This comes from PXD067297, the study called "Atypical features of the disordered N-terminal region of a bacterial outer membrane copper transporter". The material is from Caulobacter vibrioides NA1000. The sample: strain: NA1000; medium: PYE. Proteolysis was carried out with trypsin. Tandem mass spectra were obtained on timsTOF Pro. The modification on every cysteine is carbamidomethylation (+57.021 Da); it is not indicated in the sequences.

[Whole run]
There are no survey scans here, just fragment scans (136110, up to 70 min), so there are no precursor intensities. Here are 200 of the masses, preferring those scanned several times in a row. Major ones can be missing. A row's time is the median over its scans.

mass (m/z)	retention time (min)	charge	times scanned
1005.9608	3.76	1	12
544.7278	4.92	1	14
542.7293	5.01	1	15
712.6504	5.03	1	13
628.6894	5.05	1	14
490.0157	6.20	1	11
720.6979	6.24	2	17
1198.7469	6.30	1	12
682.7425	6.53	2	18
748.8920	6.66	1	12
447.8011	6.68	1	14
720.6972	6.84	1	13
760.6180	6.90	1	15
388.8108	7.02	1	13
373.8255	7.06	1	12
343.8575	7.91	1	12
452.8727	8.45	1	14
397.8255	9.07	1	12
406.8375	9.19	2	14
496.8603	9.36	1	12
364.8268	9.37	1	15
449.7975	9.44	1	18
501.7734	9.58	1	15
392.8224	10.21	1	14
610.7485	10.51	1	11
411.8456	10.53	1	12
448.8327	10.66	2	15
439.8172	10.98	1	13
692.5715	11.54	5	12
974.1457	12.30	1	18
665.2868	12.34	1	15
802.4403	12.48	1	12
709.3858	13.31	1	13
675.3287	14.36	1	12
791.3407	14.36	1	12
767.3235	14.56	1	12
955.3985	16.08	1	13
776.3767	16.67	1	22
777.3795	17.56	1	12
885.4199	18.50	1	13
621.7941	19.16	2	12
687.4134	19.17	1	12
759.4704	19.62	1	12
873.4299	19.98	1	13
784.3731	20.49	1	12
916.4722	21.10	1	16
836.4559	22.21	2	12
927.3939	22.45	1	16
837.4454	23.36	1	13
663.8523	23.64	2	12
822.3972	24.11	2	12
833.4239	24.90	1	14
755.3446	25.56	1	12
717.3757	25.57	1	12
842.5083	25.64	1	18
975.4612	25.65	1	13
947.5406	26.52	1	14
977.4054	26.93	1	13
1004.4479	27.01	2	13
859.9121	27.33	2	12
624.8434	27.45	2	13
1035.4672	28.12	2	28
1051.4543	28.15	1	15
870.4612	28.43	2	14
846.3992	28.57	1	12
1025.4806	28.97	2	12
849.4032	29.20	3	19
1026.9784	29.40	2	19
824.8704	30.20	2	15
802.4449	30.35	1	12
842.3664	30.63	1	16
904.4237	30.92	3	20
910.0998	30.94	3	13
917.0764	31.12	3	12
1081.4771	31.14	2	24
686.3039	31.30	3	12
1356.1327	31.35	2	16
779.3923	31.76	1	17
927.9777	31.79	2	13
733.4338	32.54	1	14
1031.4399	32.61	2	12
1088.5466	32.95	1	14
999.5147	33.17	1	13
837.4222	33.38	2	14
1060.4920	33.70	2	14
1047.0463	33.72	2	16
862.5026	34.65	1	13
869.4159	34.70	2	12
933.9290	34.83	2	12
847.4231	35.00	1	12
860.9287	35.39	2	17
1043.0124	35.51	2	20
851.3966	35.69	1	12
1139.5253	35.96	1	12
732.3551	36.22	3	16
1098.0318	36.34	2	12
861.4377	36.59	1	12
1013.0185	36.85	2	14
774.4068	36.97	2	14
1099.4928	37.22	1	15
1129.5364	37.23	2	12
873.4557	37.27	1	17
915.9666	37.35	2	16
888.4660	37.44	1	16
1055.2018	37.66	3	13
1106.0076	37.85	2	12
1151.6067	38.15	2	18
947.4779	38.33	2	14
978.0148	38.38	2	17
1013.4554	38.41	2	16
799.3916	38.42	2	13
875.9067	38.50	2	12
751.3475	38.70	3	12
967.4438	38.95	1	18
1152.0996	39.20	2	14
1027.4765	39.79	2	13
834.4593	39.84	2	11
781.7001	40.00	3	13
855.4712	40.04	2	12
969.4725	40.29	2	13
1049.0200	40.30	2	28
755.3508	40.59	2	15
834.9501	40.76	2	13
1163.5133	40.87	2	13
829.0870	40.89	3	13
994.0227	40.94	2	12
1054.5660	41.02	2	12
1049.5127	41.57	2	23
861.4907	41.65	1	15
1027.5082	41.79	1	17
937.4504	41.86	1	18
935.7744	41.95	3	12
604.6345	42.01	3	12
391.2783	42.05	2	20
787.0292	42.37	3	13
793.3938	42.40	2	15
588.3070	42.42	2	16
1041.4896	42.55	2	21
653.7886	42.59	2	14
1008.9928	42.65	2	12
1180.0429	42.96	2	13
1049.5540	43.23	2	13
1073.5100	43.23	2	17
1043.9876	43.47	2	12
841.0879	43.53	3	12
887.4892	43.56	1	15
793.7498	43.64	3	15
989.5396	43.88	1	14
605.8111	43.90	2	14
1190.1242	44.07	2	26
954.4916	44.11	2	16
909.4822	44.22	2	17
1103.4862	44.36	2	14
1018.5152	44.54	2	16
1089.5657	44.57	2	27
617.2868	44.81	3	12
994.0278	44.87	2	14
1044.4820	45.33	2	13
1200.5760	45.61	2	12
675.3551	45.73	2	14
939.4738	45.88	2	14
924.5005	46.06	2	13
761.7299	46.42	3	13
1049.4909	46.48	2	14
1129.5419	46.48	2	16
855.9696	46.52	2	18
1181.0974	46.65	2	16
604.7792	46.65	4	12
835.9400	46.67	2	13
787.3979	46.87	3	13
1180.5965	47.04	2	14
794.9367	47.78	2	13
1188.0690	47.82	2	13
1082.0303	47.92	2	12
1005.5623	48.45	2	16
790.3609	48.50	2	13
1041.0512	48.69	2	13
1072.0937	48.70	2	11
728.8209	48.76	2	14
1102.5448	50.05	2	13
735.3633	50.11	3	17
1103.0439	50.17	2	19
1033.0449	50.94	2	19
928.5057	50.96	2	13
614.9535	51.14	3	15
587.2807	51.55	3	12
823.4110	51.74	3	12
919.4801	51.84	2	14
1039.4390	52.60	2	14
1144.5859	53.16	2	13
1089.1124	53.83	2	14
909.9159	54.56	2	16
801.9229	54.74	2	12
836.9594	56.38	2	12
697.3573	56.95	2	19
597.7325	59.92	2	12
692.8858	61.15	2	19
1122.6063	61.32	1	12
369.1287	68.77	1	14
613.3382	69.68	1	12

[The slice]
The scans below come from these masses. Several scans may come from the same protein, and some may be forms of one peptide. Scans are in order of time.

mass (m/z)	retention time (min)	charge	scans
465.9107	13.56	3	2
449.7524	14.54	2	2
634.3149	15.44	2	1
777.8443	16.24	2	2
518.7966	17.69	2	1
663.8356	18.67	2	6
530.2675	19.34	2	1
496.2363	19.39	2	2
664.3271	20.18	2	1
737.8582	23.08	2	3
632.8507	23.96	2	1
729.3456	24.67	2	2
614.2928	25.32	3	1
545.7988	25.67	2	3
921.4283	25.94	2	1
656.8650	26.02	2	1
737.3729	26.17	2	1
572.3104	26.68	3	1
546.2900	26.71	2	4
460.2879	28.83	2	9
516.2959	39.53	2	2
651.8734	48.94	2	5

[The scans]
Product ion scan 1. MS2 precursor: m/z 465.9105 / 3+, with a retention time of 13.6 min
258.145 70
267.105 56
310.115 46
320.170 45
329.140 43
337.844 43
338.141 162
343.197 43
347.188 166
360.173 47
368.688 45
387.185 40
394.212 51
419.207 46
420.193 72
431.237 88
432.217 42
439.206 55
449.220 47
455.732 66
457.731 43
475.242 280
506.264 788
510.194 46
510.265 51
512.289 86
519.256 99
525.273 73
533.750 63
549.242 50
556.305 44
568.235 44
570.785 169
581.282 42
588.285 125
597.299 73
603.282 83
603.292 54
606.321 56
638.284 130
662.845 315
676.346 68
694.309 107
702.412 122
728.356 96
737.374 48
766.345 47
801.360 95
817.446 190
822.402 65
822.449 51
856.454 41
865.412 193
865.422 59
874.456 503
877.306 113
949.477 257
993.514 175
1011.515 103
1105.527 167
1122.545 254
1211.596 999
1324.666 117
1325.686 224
Ion assignments: 258.145 = y2-H2O; 267.105 = EH internal; 310.115 = HGD internal; 338.141 = AEH internal; 343.197 = y7-NH3++; 347.188 = y3; 475.242 = y5; 506.264 = y10++; 525.273 = b11++; 556.305 = y6-H2O; 570.785 = y11++; 597.299 = y12-H2O++; 662.845 = y13++; 694.309 = b7; 702.412 = y7; 817.446 = y8; 822.402 = b8; 856.454 = y9-H2O; 874.456 = y9; 993.514 = y10-H2O; 1011.515 = y10; 1122.545 = y11-H2O; 1211.596 = y12; 1324.666 = y13
Proposed sequence: ALAEHGDKVGAAEK
Estimated confidence: 99%
Protein: Chaperone protein DnaK (dnaK, P20442)

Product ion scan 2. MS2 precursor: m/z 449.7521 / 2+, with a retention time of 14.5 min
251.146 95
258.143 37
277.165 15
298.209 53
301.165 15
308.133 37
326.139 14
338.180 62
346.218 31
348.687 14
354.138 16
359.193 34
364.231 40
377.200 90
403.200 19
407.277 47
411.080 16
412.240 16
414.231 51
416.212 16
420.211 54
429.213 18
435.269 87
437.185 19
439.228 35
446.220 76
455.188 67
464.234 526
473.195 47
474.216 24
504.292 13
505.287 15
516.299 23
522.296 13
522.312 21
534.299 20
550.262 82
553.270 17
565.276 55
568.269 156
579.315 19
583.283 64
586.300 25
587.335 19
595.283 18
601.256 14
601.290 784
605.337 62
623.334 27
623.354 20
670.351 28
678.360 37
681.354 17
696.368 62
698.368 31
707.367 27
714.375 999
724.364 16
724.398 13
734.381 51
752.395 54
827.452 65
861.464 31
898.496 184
Ion assignments: 258.143 = y2-H2O; 298.209 = b3; 338.180 = LHS internal; 348.687 = y6-H2O++; 359.193 = y3-H2O; 364.231 = ILH internal; 377.200 = y3; 407.277 = a4; 414.231 = y7++; 435.269 = b4; 439.228 = LHST internal; 446.220 = y4-H2O; 455.188 = HSTE internal; 464.234 = y4; 504.292 = b5-H2O; 522.296 = b5; 583.283 = y5-H2O; 601.290 = y5; 605.337 = b6-H2O; 623.354 = b6; 696.368 = y6-H2O; 714.375 = y6; 724.398 = a7; 734.381 = b7-H2O; 752.395 = b7; 827.452 = y7; 898.496 = p
Proposed sequence: AILHSTEK
Estimated confidence: 99%
Protein: Chaperone protein DnaK (dnaK, P20442)

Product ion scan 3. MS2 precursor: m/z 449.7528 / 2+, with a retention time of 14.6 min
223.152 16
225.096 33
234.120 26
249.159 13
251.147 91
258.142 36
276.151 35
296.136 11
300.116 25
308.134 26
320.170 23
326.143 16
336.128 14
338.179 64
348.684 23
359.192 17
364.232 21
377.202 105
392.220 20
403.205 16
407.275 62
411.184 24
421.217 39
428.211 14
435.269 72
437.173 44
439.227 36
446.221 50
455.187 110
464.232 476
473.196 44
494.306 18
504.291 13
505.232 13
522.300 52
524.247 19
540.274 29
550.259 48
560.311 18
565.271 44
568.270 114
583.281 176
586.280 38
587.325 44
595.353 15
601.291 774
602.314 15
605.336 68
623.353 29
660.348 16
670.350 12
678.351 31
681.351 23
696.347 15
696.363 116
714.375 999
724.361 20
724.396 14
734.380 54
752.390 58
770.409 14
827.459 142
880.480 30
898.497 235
Same precursor as scan 2 and at about the same time. Shared peaks include scan 2's b5, b6, b7, y3, y4, y5, y6 and y7.
Ion assignments: 225.096 = HS internal; 251.147 = LH internal; 258.142 = y2-H2O; 276.151 = y2; 308.134 = HST-H2O internal; 320.170 = LHS-H2O internal; 326.143 = HST internal; 338.179 = LHS internal; 348.684 = y6-H2O++; 359.192 = y3-H2O; 364.232 = ILH internal; 377.202 = y3; 407.275 = a4; 435.269 = b4; 439.227 = LHST internal; 446.221 = y4-H2O; 455.187 = HSTE internal; 464.232 = y4; 494.306 = a5; 504.291 = b5-H2O; 522.300 = b5; 583.281 = y5-H2O; 595.353 = a6; 601.291 = y5; 605.336 = b6-H2O; 623.353 = b6; 696.363 = y6-H2O; 714.375 = y6; 724.396 = a7; 734.380 = b7-H2O; 752.390 = b7; 827.459 = y7; 898.497 = p
Proposed sequence: AILHSTEK
Estimated confidence: 99%
Protein: Chaperone protein DnaK (dnaK, P20442)

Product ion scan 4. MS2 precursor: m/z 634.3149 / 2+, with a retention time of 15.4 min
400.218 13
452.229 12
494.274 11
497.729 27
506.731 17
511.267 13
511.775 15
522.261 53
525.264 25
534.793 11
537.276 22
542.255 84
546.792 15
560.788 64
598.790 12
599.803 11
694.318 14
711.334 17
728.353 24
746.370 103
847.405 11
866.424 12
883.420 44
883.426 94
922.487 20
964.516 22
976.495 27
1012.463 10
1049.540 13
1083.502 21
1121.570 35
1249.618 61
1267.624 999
Relative to scan 1, this peptide measures about 128.09 Da lighter. Shared peaks include scan 1's b7 and b11++. Moved by the same mass, divided by the ion's charge: that scan's y9 to 746.370 (y8 here), y10 to 883.426 (y9 here), y11++ to 506.731 (y10++ here), y12 to 1083.502 (y11 here), y13++ to 598.790 (y12++ here).
Ion assignments: 400.218 = GDKV internal; 497.729 = y10-H2O++; 506.731 = y10++; 522.261 = b5; 525.264 = b11++; 542.255 = y11++; 560.788 = b12++; 598.790 = y12++; 694.318 = b7; 728.353 = y8-H2O; 746.370 = y8; 883.426 = y9; 1012.463 = y10; 1049.540 = b11; 1083.502 = y11; 1267.624 = p
Proposed sequence: ALAEHGDKVGAAE
Estimated confidence: 99%
Protein: Chaperone protein DnaK (dnaK, P20442)

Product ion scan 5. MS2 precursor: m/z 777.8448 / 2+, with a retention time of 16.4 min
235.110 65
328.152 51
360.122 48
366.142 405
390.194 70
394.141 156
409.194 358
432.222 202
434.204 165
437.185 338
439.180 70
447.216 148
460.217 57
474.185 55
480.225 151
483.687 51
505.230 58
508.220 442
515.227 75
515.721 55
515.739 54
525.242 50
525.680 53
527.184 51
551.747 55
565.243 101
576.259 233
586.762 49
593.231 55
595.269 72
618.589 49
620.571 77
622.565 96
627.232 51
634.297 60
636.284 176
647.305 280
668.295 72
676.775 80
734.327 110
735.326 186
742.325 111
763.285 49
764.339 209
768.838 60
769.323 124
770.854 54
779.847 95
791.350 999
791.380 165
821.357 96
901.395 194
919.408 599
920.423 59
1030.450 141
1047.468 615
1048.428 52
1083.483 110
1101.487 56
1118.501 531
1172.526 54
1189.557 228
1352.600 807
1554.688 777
Ion assignments: 366.142 = b3; 390.194 = y4; 434.204 = YAAQ internal; 437.185 = b4; 447.216 = y5; 480.225 = a5; 508.220 = b5; 515.227 = y11-H2O++; 515.721 = y11-NH3++; 576.259 = y6; 586.762 = y13-NH3++; 595.269 = y13++; 636.284 = b6; 647.305 = y7; 668.295 = y14-NH3++; 734.327 = y8; 742.325 = y15++; 764.339 = b7; 768.838 = p-H2O++; 769.323 = p-NH3++; 791.350 = y9; 821.357 = b8; 901.395 = y10-H2O; 919.408 = y10; 1030.450 = y11-NH3; 1047.468 = y11; 1101.487 = y12-NH3; 1118.501 = y12; 1172.526 = y13-NH3; 1189.557 = y13; 1352.600 = y14; 1554.688 = p
Proposed sequence: AMYAAQQGSAEGGDAK
Estimated confidence: 99%
Protein: Chaperone protein DnaK (dnaK, P20442)

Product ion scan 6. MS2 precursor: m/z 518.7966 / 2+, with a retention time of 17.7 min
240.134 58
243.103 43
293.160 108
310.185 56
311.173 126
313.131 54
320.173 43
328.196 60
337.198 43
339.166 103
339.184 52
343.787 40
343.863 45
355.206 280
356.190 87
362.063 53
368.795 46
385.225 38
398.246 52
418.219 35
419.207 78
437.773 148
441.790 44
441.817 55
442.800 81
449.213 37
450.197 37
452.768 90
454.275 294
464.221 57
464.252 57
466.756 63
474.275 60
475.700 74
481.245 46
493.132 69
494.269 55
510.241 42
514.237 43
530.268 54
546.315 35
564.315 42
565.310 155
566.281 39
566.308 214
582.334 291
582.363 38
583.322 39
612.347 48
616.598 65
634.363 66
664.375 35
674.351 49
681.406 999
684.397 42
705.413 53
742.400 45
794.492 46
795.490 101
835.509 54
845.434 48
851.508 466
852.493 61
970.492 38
Ion assignments: 328.196 = a4; 337.198 = y3-H2O; 339.166 = b4-NH3; 355.206 = y3; 356.190 = b4; 454.275 = y4; 565.310 = b6-H2O; 582.334 = y5; 583.322 = b6; 664.375 = b7-H2O; 681.406 = y6; 794.492 = y7; 851.508 = y8
Proposed sequence: ANGIVQVHAK
Estimated confidence: 99%
Protein: Chaperone protein DnaK (dnaK, P20442)

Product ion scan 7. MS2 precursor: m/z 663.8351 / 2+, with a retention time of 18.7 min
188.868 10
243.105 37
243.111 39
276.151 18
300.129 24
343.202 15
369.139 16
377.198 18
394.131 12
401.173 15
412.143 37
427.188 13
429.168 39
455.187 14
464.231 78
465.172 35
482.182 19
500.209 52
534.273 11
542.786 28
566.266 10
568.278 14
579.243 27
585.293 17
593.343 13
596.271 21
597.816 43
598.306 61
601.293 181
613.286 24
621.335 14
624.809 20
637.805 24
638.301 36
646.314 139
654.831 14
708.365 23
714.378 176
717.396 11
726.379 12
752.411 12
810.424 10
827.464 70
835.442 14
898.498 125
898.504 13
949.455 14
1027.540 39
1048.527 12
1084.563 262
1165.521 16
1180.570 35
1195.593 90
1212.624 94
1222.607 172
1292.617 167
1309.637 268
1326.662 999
Against scan 3, this peptide measures about 428.16 Da heavier. The peaks in common include that scan's y2, y3, y4, y5, y6 and y7. Shifted by that mass: that scan's b7 to 1180.570 (b11 here).
Ion assignments: 243.111 = b2; 276.151 = y2; 300.129 = b3; 377.198 = y3; 412.143 = b4-NH3; 429.168 = b4; 455.187 = HSTE internal; 464.231 = y4; 500.209 = b5; 534.273 = y10-NH3++; 542.786 = y10++; 596.271 = b6-NH3; 597.816 = y11-H2O++; 598.306 = y11-NH3++; 601.293 = y5; 613.286 = b6; 654.831 = p-H2O++; 708.365 = b7-H2O; 714.378 = y6; 726.379 = b7; 810.424 = y7-NH3; 827.464 = y7; 898.498 = y8; 1027.540 = y9; 1084.563 = y10; 1180.570 = b11; 1195.593 = y11-NH3; 1212.624 = y11; 1326.662 = p
Proposed sequence: NQGEAILHSTEK
Estimated confidence: 99%
Protein: Chaperone protein DnaK (dnaK, P20442)

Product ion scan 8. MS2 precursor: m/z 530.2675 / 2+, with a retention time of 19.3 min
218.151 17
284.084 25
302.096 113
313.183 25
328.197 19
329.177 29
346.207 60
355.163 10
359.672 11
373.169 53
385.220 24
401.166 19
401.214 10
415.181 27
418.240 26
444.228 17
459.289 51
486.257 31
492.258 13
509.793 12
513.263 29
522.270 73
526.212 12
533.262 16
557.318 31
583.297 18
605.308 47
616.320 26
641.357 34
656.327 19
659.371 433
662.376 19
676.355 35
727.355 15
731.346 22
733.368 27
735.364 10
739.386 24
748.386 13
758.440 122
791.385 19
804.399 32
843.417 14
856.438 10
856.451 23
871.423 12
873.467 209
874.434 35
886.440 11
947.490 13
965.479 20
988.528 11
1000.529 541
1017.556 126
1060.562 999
Ion assignments: 218.151 = y2; 284.084 = b3-H2O; 302.096 = b3; 328.197 = y3-H2O; 346.207 = y3; 373.169 = a4; 401.166 = b4; 415.181 = DVEA internal; 459.289 = y4; 641.357 = y6-H2O; 659.371 = y6; 758.440 = y7; 856.438 = y8-NH3; 873.467 = y8
Proposed sequence: GEDVEAIQAK
Estimated confidence: 99%
Protein: Chaperone protein DnaK (dnaK, P20442)

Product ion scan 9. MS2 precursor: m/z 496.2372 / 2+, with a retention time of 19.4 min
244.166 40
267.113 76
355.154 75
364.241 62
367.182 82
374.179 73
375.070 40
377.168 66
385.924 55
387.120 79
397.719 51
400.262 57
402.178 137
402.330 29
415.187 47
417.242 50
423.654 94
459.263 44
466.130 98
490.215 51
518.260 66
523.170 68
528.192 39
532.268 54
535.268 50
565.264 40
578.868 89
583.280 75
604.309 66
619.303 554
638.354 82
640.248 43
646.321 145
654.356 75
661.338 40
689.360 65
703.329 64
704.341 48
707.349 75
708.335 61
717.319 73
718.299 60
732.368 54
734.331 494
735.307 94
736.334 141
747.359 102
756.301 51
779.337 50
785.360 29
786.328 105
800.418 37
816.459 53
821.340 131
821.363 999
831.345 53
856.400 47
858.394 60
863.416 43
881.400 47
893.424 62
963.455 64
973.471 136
Ion assignments: 402.178 = y7-H2O++; 417.242 = y3; 532.268 = y4; 619.303 = y5; 734.331 = y6; 821.363 = y7
Proposed sequence: GLSDSDIER
Estimated confidence: 99%
Protein: Chaperone protein DnaK (dnaK, P20442)

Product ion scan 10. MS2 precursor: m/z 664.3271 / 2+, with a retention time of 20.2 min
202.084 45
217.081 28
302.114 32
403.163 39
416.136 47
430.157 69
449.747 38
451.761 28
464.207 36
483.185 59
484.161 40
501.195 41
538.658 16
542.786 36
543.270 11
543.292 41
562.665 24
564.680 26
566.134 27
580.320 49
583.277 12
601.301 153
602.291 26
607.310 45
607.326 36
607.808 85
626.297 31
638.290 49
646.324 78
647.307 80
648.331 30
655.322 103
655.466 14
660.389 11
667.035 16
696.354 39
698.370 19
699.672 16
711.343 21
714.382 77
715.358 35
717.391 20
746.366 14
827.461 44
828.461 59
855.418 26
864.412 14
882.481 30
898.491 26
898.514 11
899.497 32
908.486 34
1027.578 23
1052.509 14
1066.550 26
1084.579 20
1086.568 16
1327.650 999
Against scan 7, this peptide measures about 0.98 Da heavier. Recurring here: that scan's y5, y6, y7, y8, y10 and y10++. Moved by the same mass: scan 7's b4 to 430.157, b5 to 501.195.
Ion assignments: 430.157 = b4; 449.747 = y8++; 483.185 = b5-H2O; 484.161 = b5-NH3; 501.195 = b5; 542.786 = y10++; 543.292 = y10++ 13C; 583.277 = y5-H2O; 601.301 = y5; 607.310 = y11++; 655.322 = p-H2O++; 696.354 = y6-H2O; 714.382 = y6; 827.461 = y7; 864.412 = b8; 898.491 = y8; 1052.509 = b10; 1066.550 = y10-H2O; 1084.579 = y10; 1327.650 = p
Proposed sequence: NQ[Deamidated]GEAILHSTEK
Estimated confidence: 95%
Protein: Chaperone protein DnaK (dnaK, P20442)

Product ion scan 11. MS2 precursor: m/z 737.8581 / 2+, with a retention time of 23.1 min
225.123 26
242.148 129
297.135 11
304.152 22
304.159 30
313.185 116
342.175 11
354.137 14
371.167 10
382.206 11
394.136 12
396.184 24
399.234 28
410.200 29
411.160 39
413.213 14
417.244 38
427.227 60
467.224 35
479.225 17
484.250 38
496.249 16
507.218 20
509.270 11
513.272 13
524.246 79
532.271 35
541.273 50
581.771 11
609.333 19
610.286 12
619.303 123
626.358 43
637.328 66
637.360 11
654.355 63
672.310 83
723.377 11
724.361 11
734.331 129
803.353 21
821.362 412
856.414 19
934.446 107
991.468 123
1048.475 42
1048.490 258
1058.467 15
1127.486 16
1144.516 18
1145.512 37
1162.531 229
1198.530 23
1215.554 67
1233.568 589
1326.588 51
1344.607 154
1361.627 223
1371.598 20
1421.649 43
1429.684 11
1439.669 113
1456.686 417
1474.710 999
Against scan 9, this peptide measures about 483.24 Da heavier. Recurring here: scan 9's y3, y4, y5, y6 and y7.
Ion assignments: 225.123 = b2-NH3; 242.148 = b2; 304.159 = y2; 313.185 = b3; 342.175 = NGGL internal; 371.167 = QANG internal; 399.234 = y3-H2O; 410.200 = b4-NH3; 417.244 = y3; 427.227 = b4; 467.224 = b5-NH3; 484.250 = b5; 524.246 = b6-NH3; 532.271 = y4; 541.273 = b6; 581.771 = y11++; 619.303 = y5; 626.358 = a7; 637.328 = b7-NH3; 654.355 = b7; 672.310 = y13-H2O++; 723.377 = b8-H2O; 724.361 = b8-NH3; 734.331 = y6; 803.353 = y7-H2O; 821.362 = y7; 856.414 = b9; 934.446 = y8; 991.468 = y9; 1048.490 = y10; 1058.467 = b11; 1144.516 = y11-H2O; 1145.512 = y11-NH3; 1162.531 = y11; 1215.554 = y12-H2O; 1233.568 = y12; 1344.607 = y13-NH3; 1361.627 = y13; 1474.710 = p
Proposed sequence: IQANGGLSDSDIER
Estimated confidence: 99%
Protein: Chaperone protein DnaK (dnaK, P20442)

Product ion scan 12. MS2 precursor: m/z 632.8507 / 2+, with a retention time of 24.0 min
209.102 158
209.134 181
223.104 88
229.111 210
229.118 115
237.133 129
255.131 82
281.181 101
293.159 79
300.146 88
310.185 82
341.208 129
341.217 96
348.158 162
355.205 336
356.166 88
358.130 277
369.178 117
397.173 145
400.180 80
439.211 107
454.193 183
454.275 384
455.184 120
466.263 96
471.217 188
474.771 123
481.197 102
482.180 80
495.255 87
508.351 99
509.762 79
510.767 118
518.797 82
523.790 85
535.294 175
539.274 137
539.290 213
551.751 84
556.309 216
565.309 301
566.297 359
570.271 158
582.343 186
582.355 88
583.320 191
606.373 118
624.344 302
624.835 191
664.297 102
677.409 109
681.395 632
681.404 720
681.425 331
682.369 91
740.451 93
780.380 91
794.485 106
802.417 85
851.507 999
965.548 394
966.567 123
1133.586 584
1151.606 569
Against scan 6, this peptide measures about 228.11 Da heavier. Shared peaks include that scan's y3, y4, y5, y6, y7 and y8.
Ion assignments: 209.102 = HA internal; 229.118 = b2; 237.133 = VH internal; 341.208 = y6++; 341.217 = IVQ internal; 355.205 = y3; 397.173 = b4-NH3; 454.193 = b5-NH3; 454.275 = y4; 471.217 = b5; 474.771 = y9-NH3++; 518.797 = y10++; 565.309 = y5-NH3; 566.297 = b6-H2O; 582.343 = y5; 624.344 = p-NH3++; 681.404 = y6; 794.485 = y7; 851.507 = y8; 965.548 = y9; 1133.586 = y11-H2O; 1151.606 = y11
Proposed sequence: IDANGIVQVHAK
Estimated confidence: 99%
Protein: Chaperone protein DnaK (dnaK, P20442)

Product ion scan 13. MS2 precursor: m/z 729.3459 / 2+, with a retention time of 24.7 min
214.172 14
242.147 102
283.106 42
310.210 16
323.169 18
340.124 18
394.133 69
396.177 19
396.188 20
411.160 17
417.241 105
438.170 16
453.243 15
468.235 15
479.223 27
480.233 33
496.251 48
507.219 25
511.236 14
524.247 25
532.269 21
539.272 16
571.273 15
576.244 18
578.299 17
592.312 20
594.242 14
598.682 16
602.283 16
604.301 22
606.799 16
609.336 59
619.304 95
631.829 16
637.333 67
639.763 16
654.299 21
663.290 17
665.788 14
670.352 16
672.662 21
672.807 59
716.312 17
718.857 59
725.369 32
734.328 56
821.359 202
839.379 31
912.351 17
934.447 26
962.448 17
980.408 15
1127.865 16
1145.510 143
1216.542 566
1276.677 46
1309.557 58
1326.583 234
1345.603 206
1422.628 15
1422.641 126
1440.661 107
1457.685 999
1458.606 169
Relative to scan 11, the neutral mass is about 17.02 Da lighter. The peaks in common include that scan's b2, y3, y4, y5, y6, y7 and y8. Moved by the same mass: that scan's b6 to 524.247, b7 to 637.333, b9 to 839.379, y11 to 1145.510, y12 to 1216.542.
Ion assignments: 242.147 = b2; 417.241 = y3; 496.251 = a6; 507.219 = b6-NH3; 524.247 = b6; 532.269 = y4; 602.283 = y5-NH3; 609.336 = a7; 619.304 = y5; 637.333 = b7; 672.807 = y13++; 716.312 = y6-H2O; 734.328 = y6; 821.359 = y7; 839.379 = b9; 934.447 = y8; 1145.510 = y11; 1216.542 = y12; 1326.583 = y13-H2O; 1457.685 = p
Proposed sequence: IQAN[Ammonia-loss]GGLSDSDIER
Estimated confidence: 70%
Also possible: other, probability 30%
Protein: Chaperone protein DnaK (dnaK, P20442), if the peptide is right

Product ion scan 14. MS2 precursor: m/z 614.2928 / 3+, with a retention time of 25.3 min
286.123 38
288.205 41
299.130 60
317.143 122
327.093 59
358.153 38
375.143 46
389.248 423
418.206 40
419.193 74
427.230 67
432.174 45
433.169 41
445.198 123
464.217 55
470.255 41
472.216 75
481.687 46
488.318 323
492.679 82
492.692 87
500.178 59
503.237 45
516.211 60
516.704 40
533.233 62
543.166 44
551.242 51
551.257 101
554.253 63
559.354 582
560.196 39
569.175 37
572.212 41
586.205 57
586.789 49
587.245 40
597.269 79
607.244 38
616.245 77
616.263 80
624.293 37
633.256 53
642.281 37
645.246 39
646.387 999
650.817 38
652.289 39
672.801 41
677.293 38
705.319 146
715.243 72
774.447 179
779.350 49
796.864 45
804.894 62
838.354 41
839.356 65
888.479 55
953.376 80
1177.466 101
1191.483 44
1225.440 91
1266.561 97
Ion assignments: 288.205 = y2; 299.130 = b3-H2O; 317.143 = b3; 389.248 = y3; 464.217 = b4; 488.318 = y4; 533.233 = b5-H2O; 551.242 = b5; 551.257 = y10-NH3++; 559.354 = y5; 586.789 = y11-NH3++; 624.293 = a6; 646.387 = y6; 652.289 = b6; 705.319 = b7-H2O; 774.447 = y7; 804.894 = y15-NH3++; 838.354 = b8; 888.479 = y8; 953.376 = b9; 1177.466 = b11-H2O
Proposed sequence: SQTFSTADDNQSAVTIR
Estimated confidence: 99%
Protein: Chaperone protein DnaK (dnaK, P20442)

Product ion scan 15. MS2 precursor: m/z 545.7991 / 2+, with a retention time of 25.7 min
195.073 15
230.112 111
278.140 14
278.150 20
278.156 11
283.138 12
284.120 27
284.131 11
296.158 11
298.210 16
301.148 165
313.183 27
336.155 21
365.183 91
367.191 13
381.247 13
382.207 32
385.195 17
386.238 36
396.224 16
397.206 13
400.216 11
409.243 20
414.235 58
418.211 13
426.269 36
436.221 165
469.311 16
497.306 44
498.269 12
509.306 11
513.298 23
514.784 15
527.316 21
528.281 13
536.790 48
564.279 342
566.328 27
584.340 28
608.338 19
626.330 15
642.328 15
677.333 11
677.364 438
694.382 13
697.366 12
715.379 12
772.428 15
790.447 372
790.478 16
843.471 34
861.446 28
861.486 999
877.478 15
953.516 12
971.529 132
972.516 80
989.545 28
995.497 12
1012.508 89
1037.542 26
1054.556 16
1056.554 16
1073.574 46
Ion assignments: 230.112 = b2; 278.156 = y2; 283.138 = b3-H2O; 284.120 = b3-NH3; 298.210 = ALI internal; 301.148 = b3; 313.183 = QAL internal; 365.183 = y3; 386.238 = a4; 396.224 = b4-H2O; 397.206 = b4-NH3; 400.216 = IQAS internal; 414.235 = b4; 418.211 = y4-H2O; 426.269 = QALI internal; 436.221 = y4; 509.306 = b5-H2O; 527.316 = b5; 536.790 = p-H2O++; 564.279 = y5; 677.364 = y6; 772.428 = y7-H2O; 790.447 = y7; 843.471 = y8-H2O; 861.486 = y8; 971.529 = y9-H2O; 972.516 = y9-NH3; 989.545 = y9
Proposed sequence: TQALIQASMK
Estimated confidence: 99%
Protein: Chaperone protein DnaK (dnaK, P20442)

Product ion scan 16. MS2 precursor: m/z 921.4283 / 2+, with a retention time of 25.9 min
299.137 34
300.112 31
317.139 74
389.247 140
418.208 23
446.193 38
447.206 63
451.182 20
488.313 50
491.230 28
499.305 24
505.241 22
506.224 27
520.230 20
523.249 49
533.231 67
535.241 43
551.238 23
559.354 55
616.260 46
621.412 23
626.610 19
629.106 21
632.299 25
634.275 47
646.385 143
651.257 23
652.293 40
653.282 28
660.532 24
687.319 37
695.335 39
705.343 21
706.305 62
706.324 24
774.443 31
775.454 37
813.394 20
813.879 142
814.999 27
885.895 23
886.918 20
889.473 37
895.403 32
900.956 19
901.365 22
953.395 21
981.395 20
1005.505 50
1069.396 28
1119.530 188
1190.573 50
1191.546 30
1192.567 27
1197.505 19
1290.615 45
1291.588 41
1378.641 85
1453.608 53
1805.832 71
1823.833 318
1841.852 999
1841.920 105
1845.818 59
Compared with scan 14, this peptide measures about 0.99 Da heavier. The peaks in common include scan 14's b5, b6, b9, y3, y4, y5, y6 and y7. Shifted by that mass: that scan's y8 to 889.473.
Ion assignments: 299.137 = b3-H2O; 389.247 = y3; 488.313 = y4; 523.249 = a5; 533.231 = b5-H2O; 551.238 = b5; 559.354 = y5; 634.275 = b6-H2O; 646.385 = y6; 652.293 = b6; 706.305 = b7-NH3; 774.443 = y7; 813.879 = y15++; 889.473 = y8; 953.395 = b9; 1119.530 = y10; 1190.573 = y11; 1291.588 = y12; 1378.641 = y13; 1453.608 = b14; 1841.852 = p
Proposed sequence: SQTFSTADDN[Deamidated]QSAVTIR
Estimated confidence: 90%
Also possible: SQTFSTADDNQ[Deamidated]SAVTIR, probability 10%
These differ only in where the modification sits.
Protein: Chaperone protein DnaK (dnaK, P20442)

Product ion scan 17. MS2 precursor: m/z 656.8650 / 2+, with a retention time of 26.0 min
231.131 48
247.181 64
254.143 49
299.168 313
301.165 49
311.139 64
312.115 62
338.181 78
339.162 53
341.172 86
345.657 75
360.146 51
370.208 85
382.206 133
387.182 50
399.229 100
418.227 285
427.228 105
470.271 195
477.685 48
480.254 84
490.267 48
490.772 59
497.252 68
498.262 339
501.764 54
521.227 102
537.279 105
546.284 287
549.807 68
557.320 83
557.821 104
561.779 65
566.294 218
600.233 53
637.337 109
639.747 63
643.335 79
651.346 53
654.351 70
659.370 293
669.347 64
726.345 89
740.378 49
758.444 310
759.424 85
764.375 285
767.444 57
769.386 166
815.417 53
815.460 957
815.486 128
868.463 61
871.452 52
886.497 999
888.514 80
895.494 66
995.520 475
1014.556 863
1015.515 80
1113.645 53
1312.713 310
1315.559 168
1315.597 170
Ion assignments: 299.168 = b4; 370.208 = AAVQ internal; 399.229 = y8-H2O++; 418.227 = y4; 427.228 = b5; 470.271 = a6; 480.254 = b6-H2O; 498.262 = b6; 537.279 = b7-H2O; 546.284 = y5; 557.320 = y11++; 557.821 = y11++ 13C; 637.337 = b8-NH3; 654.351 = b8; 659.370 = y6; 758.444 = y7; 767.444 = b9; 815.460 = y8; 886.497 = y9; 895.494 = b10; 1014.556 = y10; 1113.645 = y11; 1312.713 = p
Proposed sequence: GAAVQAGVLQGDVK
Estimated confidence: 99%
Protein: Chaperone protein DnaK (dnaK, P20442)

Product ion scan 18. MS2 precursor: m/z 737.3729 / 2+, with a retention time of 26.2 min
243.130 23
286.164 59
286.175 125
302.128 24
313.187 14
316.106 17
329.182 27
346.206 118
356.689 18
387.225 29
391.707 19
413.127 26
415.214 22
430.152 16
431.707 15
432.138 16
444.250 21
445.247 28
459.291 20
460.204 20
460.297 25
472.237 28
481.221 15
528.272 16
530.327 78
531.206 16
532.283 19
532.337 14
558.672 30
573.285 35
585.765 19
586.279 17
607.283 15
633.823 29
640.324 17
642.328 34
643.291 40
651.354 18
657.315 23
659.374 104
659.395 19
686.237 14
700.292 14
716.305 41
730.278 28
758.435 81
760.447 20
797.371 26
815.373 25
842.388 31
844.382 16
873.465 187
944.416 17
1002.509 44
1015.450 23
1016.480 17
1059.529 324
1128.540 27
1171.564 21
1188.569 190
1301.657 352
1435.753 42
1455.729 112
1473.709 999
Relative to scan 8, this peptide measures about 414.21 Da heavier. The peaks in common include that scan's y3, y4, y6, y7 and y8. Moved by the same mass: scan 8's b3 to 716.305 (b7 here), b4 to 815.373 (b8 here).
Ion assignments: 243.130 = LE internal; 286.175 = b3; 313.187 = AIQ internal; 329.182 = y3-NH3; 346.206 = y3; 387.225 = a4; 415.214 = b4; 459.291 = y4; 472.237 = b5; 530.327 = y5; 586.279 = y11-NH3++; 642.328 = y12-H2O++; 659.374 = y6; 716.305 = b7; 758.435 = y7; 797.371 = b8-H2O; 815.373 = b8; 873.465 = y8; 944.416 = b9; 1002.509 = y9; 1015.450 = b10; 1059.529 = y10; 1128.540 = b11; 1188.569 = y11; 1301.657 = y12
Proposed sequence: TALEGEDVEAIQAK
Estimated confidence: 99%
Protein: Chaperone protein DnaK (dnaK, P20442)

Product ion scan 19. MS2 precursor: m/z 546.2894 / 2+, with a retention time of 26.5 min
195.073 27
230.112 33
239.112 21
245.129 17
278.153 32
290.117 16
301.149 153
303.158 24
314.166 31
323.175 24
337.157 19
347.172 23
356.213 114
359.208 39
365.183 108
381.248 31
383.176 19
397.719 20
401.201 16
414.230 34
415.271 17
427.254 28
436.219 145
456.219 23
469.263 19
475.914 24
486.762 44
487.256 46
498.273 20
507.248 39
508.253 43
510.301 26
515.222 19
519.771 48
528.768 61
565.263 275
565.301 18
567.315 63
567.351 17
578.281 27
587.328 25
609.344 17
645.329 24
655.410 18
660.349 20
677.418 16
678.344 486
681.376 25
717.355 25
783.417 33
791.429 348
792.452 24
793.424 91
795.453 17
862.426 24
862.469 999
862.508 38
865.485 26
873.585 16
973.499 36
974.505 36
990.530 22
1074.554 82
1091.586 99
Compared with scan 15, this peptide measures about 0.98 Da heavier. Recurring here: scan 15's b2, b3, b4, y2, y3 and y4. Shifted by that mass: scan 15's y5 to 565.263, y6 to 678.344, y7 to 791.429, y8 to 862.469, y9 to 990.530.
Ion assignments: 230.112 = b2; 278.153 = y2; 290.117 = ASM internal; 301.149 = b3; 347.172 = y3-H2O; 356.213 = LIQ[Deamidated] internal; 365.183 = y3; 401.201 = IQ[Deamidated]AS internal; 414.230 = b4; 427.254 = ALIQ[Deamidated] internal; 436.219 = y4; 486.762 = y9-H2O++; 487.256 = y9-NH3++; 565.263 = y5; 678.344 = y6; 791.429 = y7; 862.469 = y8; 973.499 = y9-NH3; 974.505 = y9-NH3 13C; 990.530 = y9
Proposed sequence: TQALIQ[Deamidated]ASMK
Estimated confidence: 99%
Protein: Chaperone protein DnaK (dnaK, P20442)

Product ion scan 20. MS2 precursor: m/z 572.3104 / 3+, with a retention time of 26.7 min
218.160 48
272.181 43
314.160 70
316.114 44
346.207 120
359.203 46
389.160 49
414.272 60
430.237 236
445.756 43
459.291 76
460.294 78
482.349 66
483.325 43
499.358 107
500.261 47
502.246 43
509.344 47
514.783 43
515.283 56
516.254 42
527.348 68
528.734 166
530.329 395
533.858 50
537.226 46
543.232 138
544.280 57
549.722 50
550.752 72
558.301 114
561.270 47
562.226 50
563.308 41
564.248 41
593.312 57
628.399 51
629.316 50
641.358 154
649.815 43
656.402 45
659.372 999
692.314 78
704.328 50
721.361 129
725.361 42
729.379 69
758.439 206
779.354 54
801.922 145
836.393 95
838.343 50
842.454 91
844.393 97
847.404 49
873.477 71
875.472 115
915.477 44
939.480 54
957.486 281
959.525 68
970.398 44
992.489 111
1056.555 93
Against scan 18, the neutral mass is about 241.18 Da heavier. Shared peaks include scan 18's y3, y4, y5, y6 and y7. Moved by the same mass: scan 18's b3 to 527.348 (b5 here), b4 to 656.402 (b6 here), b7 to 957.486 (b9 here), b8 to 1056.555 (b10 here).
Ion assignments: 316.114 = EGE internal; 346.207 = y3; 414.272 = b4; 459.291 = y4; 499.358 = a5; 509.344 = b5-H2O; 527.348 = b5; 530.329 = y5; 628.399 = a6; 641.358 = y6-H2O; 656.402 = b6; 659.372 = y6; 758.439 = y7; 842.454 = b8; 939.480 = b9-H2O; 957.486 = b9; 1056.555 = b10
Proposed sequence: LKTALEGEDVEAIQAK
Estimated confidence: 99%
Protein: Chaperone protein DnaK (dnaK, P20442)

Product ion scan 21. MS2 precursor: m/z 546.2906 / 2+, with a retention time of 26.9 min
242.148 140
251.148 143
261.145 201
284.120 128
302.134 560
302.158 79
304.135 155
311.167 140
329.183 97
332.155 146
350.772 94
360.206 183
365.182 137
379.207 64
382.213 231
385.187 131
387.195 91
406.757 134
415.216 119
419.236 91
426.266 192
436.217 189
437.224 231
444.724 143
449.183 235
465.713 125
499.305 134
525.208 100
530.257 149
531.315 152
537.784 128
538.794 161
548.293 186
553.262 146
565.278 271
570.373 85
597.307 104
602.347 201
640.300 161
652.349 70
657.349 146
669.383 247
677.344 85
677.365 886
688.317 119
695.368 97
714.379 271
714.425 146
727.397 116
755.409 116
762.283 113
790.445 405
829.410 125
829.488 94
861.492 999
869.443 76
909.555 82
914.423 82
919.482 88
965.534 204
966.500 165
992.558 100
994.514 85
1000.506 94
Compared with scan 15, this peptide measures about 0.98 Da heavier. Shared peaks include that scan's y3, y4, y6, y7 and y8. Shifted by that mass: that scan's b3 to 302.134, b4 to 415.216.
Ion assignments: 284.120 = b3-H2O; 302.134 = b3; 365.182 = y3; 415.216 = b4; 436.217 = y4; 537.784 = p-NH3++; 677.365 = y6; 727.397 = b7; 790.445 = y7; 861.492 = y8
Proposed sequence: TQ[Deamidated]ALIQASMK
Estimated confidence: 98%
Protein: Chaperone protein DnaK (dnaK, P20442)

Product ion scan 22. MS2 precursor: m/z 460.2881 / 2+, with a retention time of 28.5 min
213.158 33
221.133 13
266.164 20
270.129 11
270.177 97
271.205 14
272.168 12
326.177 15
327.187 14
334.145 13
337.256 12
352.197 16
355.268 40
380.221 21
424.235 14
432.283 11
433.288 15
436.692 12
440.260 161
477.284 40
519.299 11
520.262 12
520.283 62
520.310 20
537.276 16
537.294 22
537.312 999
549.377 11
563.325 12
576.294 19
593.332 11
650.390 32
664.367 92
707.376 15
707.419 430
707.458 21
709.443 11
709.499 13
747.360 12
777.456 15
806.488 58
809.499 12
Ion assignments: 213.158 = b2; 270.177 = b3; 272.168 = y2; 326.177 = y3-NH3; 440.260 = y4; 520.283 = y5-NH3; 537.312 = y5; 650.390 = y6; 707.419 = y7; 806.488 = y8
Proposed sequence: LVGIPPAPR
Estimated confidence: 99%
Protein: Chaperone protein DnaK (dnaK, P20442)

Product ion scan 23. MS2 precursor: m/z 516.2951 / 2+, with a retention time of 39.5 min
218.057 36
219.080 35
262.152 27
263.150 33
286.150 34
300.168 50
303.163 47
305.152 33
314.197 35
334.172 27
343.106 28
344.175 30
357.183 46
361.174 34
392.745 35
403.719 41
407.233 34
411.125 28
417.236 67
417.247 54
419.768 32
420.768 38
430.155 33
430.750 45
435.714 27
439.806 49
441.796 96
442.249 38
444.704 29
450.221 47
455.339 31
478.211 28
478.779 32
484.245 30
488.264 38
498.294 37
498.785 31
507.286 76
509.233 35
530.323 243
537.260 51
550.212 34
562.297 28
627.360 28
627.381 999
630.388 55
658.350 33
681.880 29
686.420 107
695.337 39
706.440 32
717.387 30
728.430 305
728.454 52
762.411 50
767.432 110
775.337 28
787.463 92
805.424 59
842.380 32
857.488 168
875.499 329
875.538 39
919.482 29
Ion assignments: 286.150 = b3-H2O; 314.197 = y5++; 417.247 = y3; 478.779 = y8-H2O++; 507.286 = p-H2O++; 530.323 = y4; 627.381 = y5; 728.430 = b7; 857.488 = b8; 875.499 = y7
Proposed sequence: GVFTPLIER
Estimated confidence: 99%
Protein: Chaperone protein DnaK (dnaK, P20442)

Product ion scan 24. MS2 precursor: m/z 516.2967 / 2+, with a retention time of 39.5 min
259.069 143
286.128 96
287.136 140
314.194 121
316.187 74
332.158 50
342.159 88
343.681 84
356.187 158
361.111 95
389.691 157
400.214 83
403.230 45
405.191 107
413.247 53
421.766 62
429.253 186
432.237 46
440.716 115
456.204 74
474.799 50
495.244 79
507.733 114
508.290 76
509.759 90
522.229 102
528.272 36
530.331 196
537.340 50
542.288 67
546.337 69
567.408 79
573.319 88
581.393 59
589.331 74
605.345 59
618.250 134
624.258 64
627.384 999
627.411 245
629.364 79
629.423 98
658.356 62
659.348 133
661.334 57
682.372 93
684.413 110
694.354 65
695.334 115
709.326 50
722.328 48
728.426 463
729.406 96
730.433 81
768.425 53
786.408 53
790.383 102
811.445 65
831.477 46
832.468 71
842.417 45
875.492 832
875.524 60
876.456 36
The same precursor as scan 23 and at about the same time. The peaks in common include scan 23's b7, y4, y5, y5++ and y7.
Ion assignments: 287.136 = y2-NH3; 314.194 = y5++; 400.214 = y3-NH3; 429.253 = y7-H2O++; 530.331 = y4; 627.384 = y5; 728.426 = b7; 875.492 = y7
Proposed sequence: GVFTPLIER
Estimated confidence: 98%
Protein: Chaperone protein DnaK (dnaK, P20442)

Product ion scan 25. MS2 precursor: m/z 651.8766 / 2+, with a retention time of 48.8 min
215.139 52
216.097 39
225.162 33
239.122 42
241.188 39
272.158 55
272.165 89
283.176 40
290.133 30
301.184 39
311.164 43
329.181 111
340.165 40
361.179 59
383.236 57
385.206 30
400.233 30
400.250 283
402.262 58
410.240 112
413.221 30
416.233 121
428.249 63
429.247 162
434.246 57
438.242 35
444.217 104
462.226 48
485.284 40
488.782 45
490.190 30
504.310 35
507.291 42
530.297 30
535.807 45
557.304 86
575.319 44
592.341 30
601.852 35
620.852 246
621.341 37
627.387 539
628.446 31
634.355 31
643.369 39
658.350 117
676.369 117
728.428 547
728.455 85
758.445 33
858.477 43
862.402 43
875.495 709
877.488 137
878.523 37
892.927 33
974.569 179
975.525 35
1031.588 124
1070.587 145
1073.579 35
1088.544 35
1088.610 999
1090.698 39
Ion assignments: 215.139 = b2; 272.158 = b3; 301.184 = a4; 329.181 = b4; 410.240 = b5-H2O; 428.249 = b5; 429.247 = y7-H2O++; 507.291 = y9-H2O++; 535.807 = y10-H2O++; 557.304 = b6-H2O; 575.319 = b6; 592.341 = y11-H2O++; 627.387 = y5; 643.369 = p-NH3++; 658.350 = b7-H2O; 676.369 = b7; 728.428 = y6; 858.477 = y7-NH3; 875.495 = y7; 974.569 = y8; 1031.588 = y9; 1070.587 = y10-H2O; 1088.610 = y10
Proposed sequence: TLGGVFTPLIER
Estimated confidence: 99%
Protein: Chaperone protein DnaK (dnaK, P20442)

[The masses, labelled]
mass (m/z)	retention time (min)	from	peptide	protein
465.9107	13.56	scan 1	ALAEHGDKVGAAEK	dnaK
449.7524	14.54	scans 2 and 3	AILHSTEK	dnaK
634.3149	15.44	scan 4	ALAEHGDKVGAAE	dnaK
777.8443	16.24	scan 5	AMYAAQQGSAEGGDAK	dnaK
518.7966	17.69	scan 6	ANGIVQVHAK	dnaK
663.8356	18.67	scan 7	NQGEAILHSTEK	dnaK
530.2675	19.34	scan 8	GEDVEAIQAK	dnaK
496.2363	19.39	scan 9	GLSDSDIER	dnaK
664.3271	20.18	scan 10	NQ[Deamidated]GEAILHSTEK	dnaK
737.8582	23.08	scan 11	IQANGGLSDSDIER	dnaK
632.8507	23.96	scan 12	IDANGIVQVHAK	dnaK
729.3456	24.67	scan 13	IQAN[Ammonia-loss]GGLSDSDIER (uncertain)	dnaK, if the peptide is right
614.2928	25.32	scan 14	SQTFSTADDNQSAVTIR	dnaK
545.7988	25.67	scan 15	TQALIQASMK	dnaK
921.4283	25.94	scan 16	SQTFSTADDN[Deamidated]QSAVTIR (site uncertain)	dnaK
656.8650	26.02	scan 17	GAAVQAGVLQGDVK	dnaK
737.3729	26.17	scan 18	TALEGEDVEAIQAK	dnaK
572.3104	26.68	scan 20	LKTALEGEDVEAIQAK	dnaK
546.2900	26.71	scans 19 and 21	TQALIQ[Deamidated]ASMK	dnaK
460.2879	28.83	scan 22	LVGIPPAPR	dnaK
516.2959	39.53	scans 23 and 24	GVFTPLIER	dnaK
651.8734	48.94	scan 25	TLGGVFTPLIER	dnaK

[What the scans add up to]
- Scans 1, 2, 3, 4, 5, 6, 7, 8, 9, 10, 11, 12, 14, 15, 16, 17, 18, 19, 20, 21, 22, 23, 24 and 25: 18 peptides of Chaperone protein DnaK (dnaK, P20442). These scans cover residues 369-382, 398-409, 418-434, 454-462, 473-484, 496-509, 532-557, 567-592 and 596-611 of its 631 residues. Scan 13 may belong here too.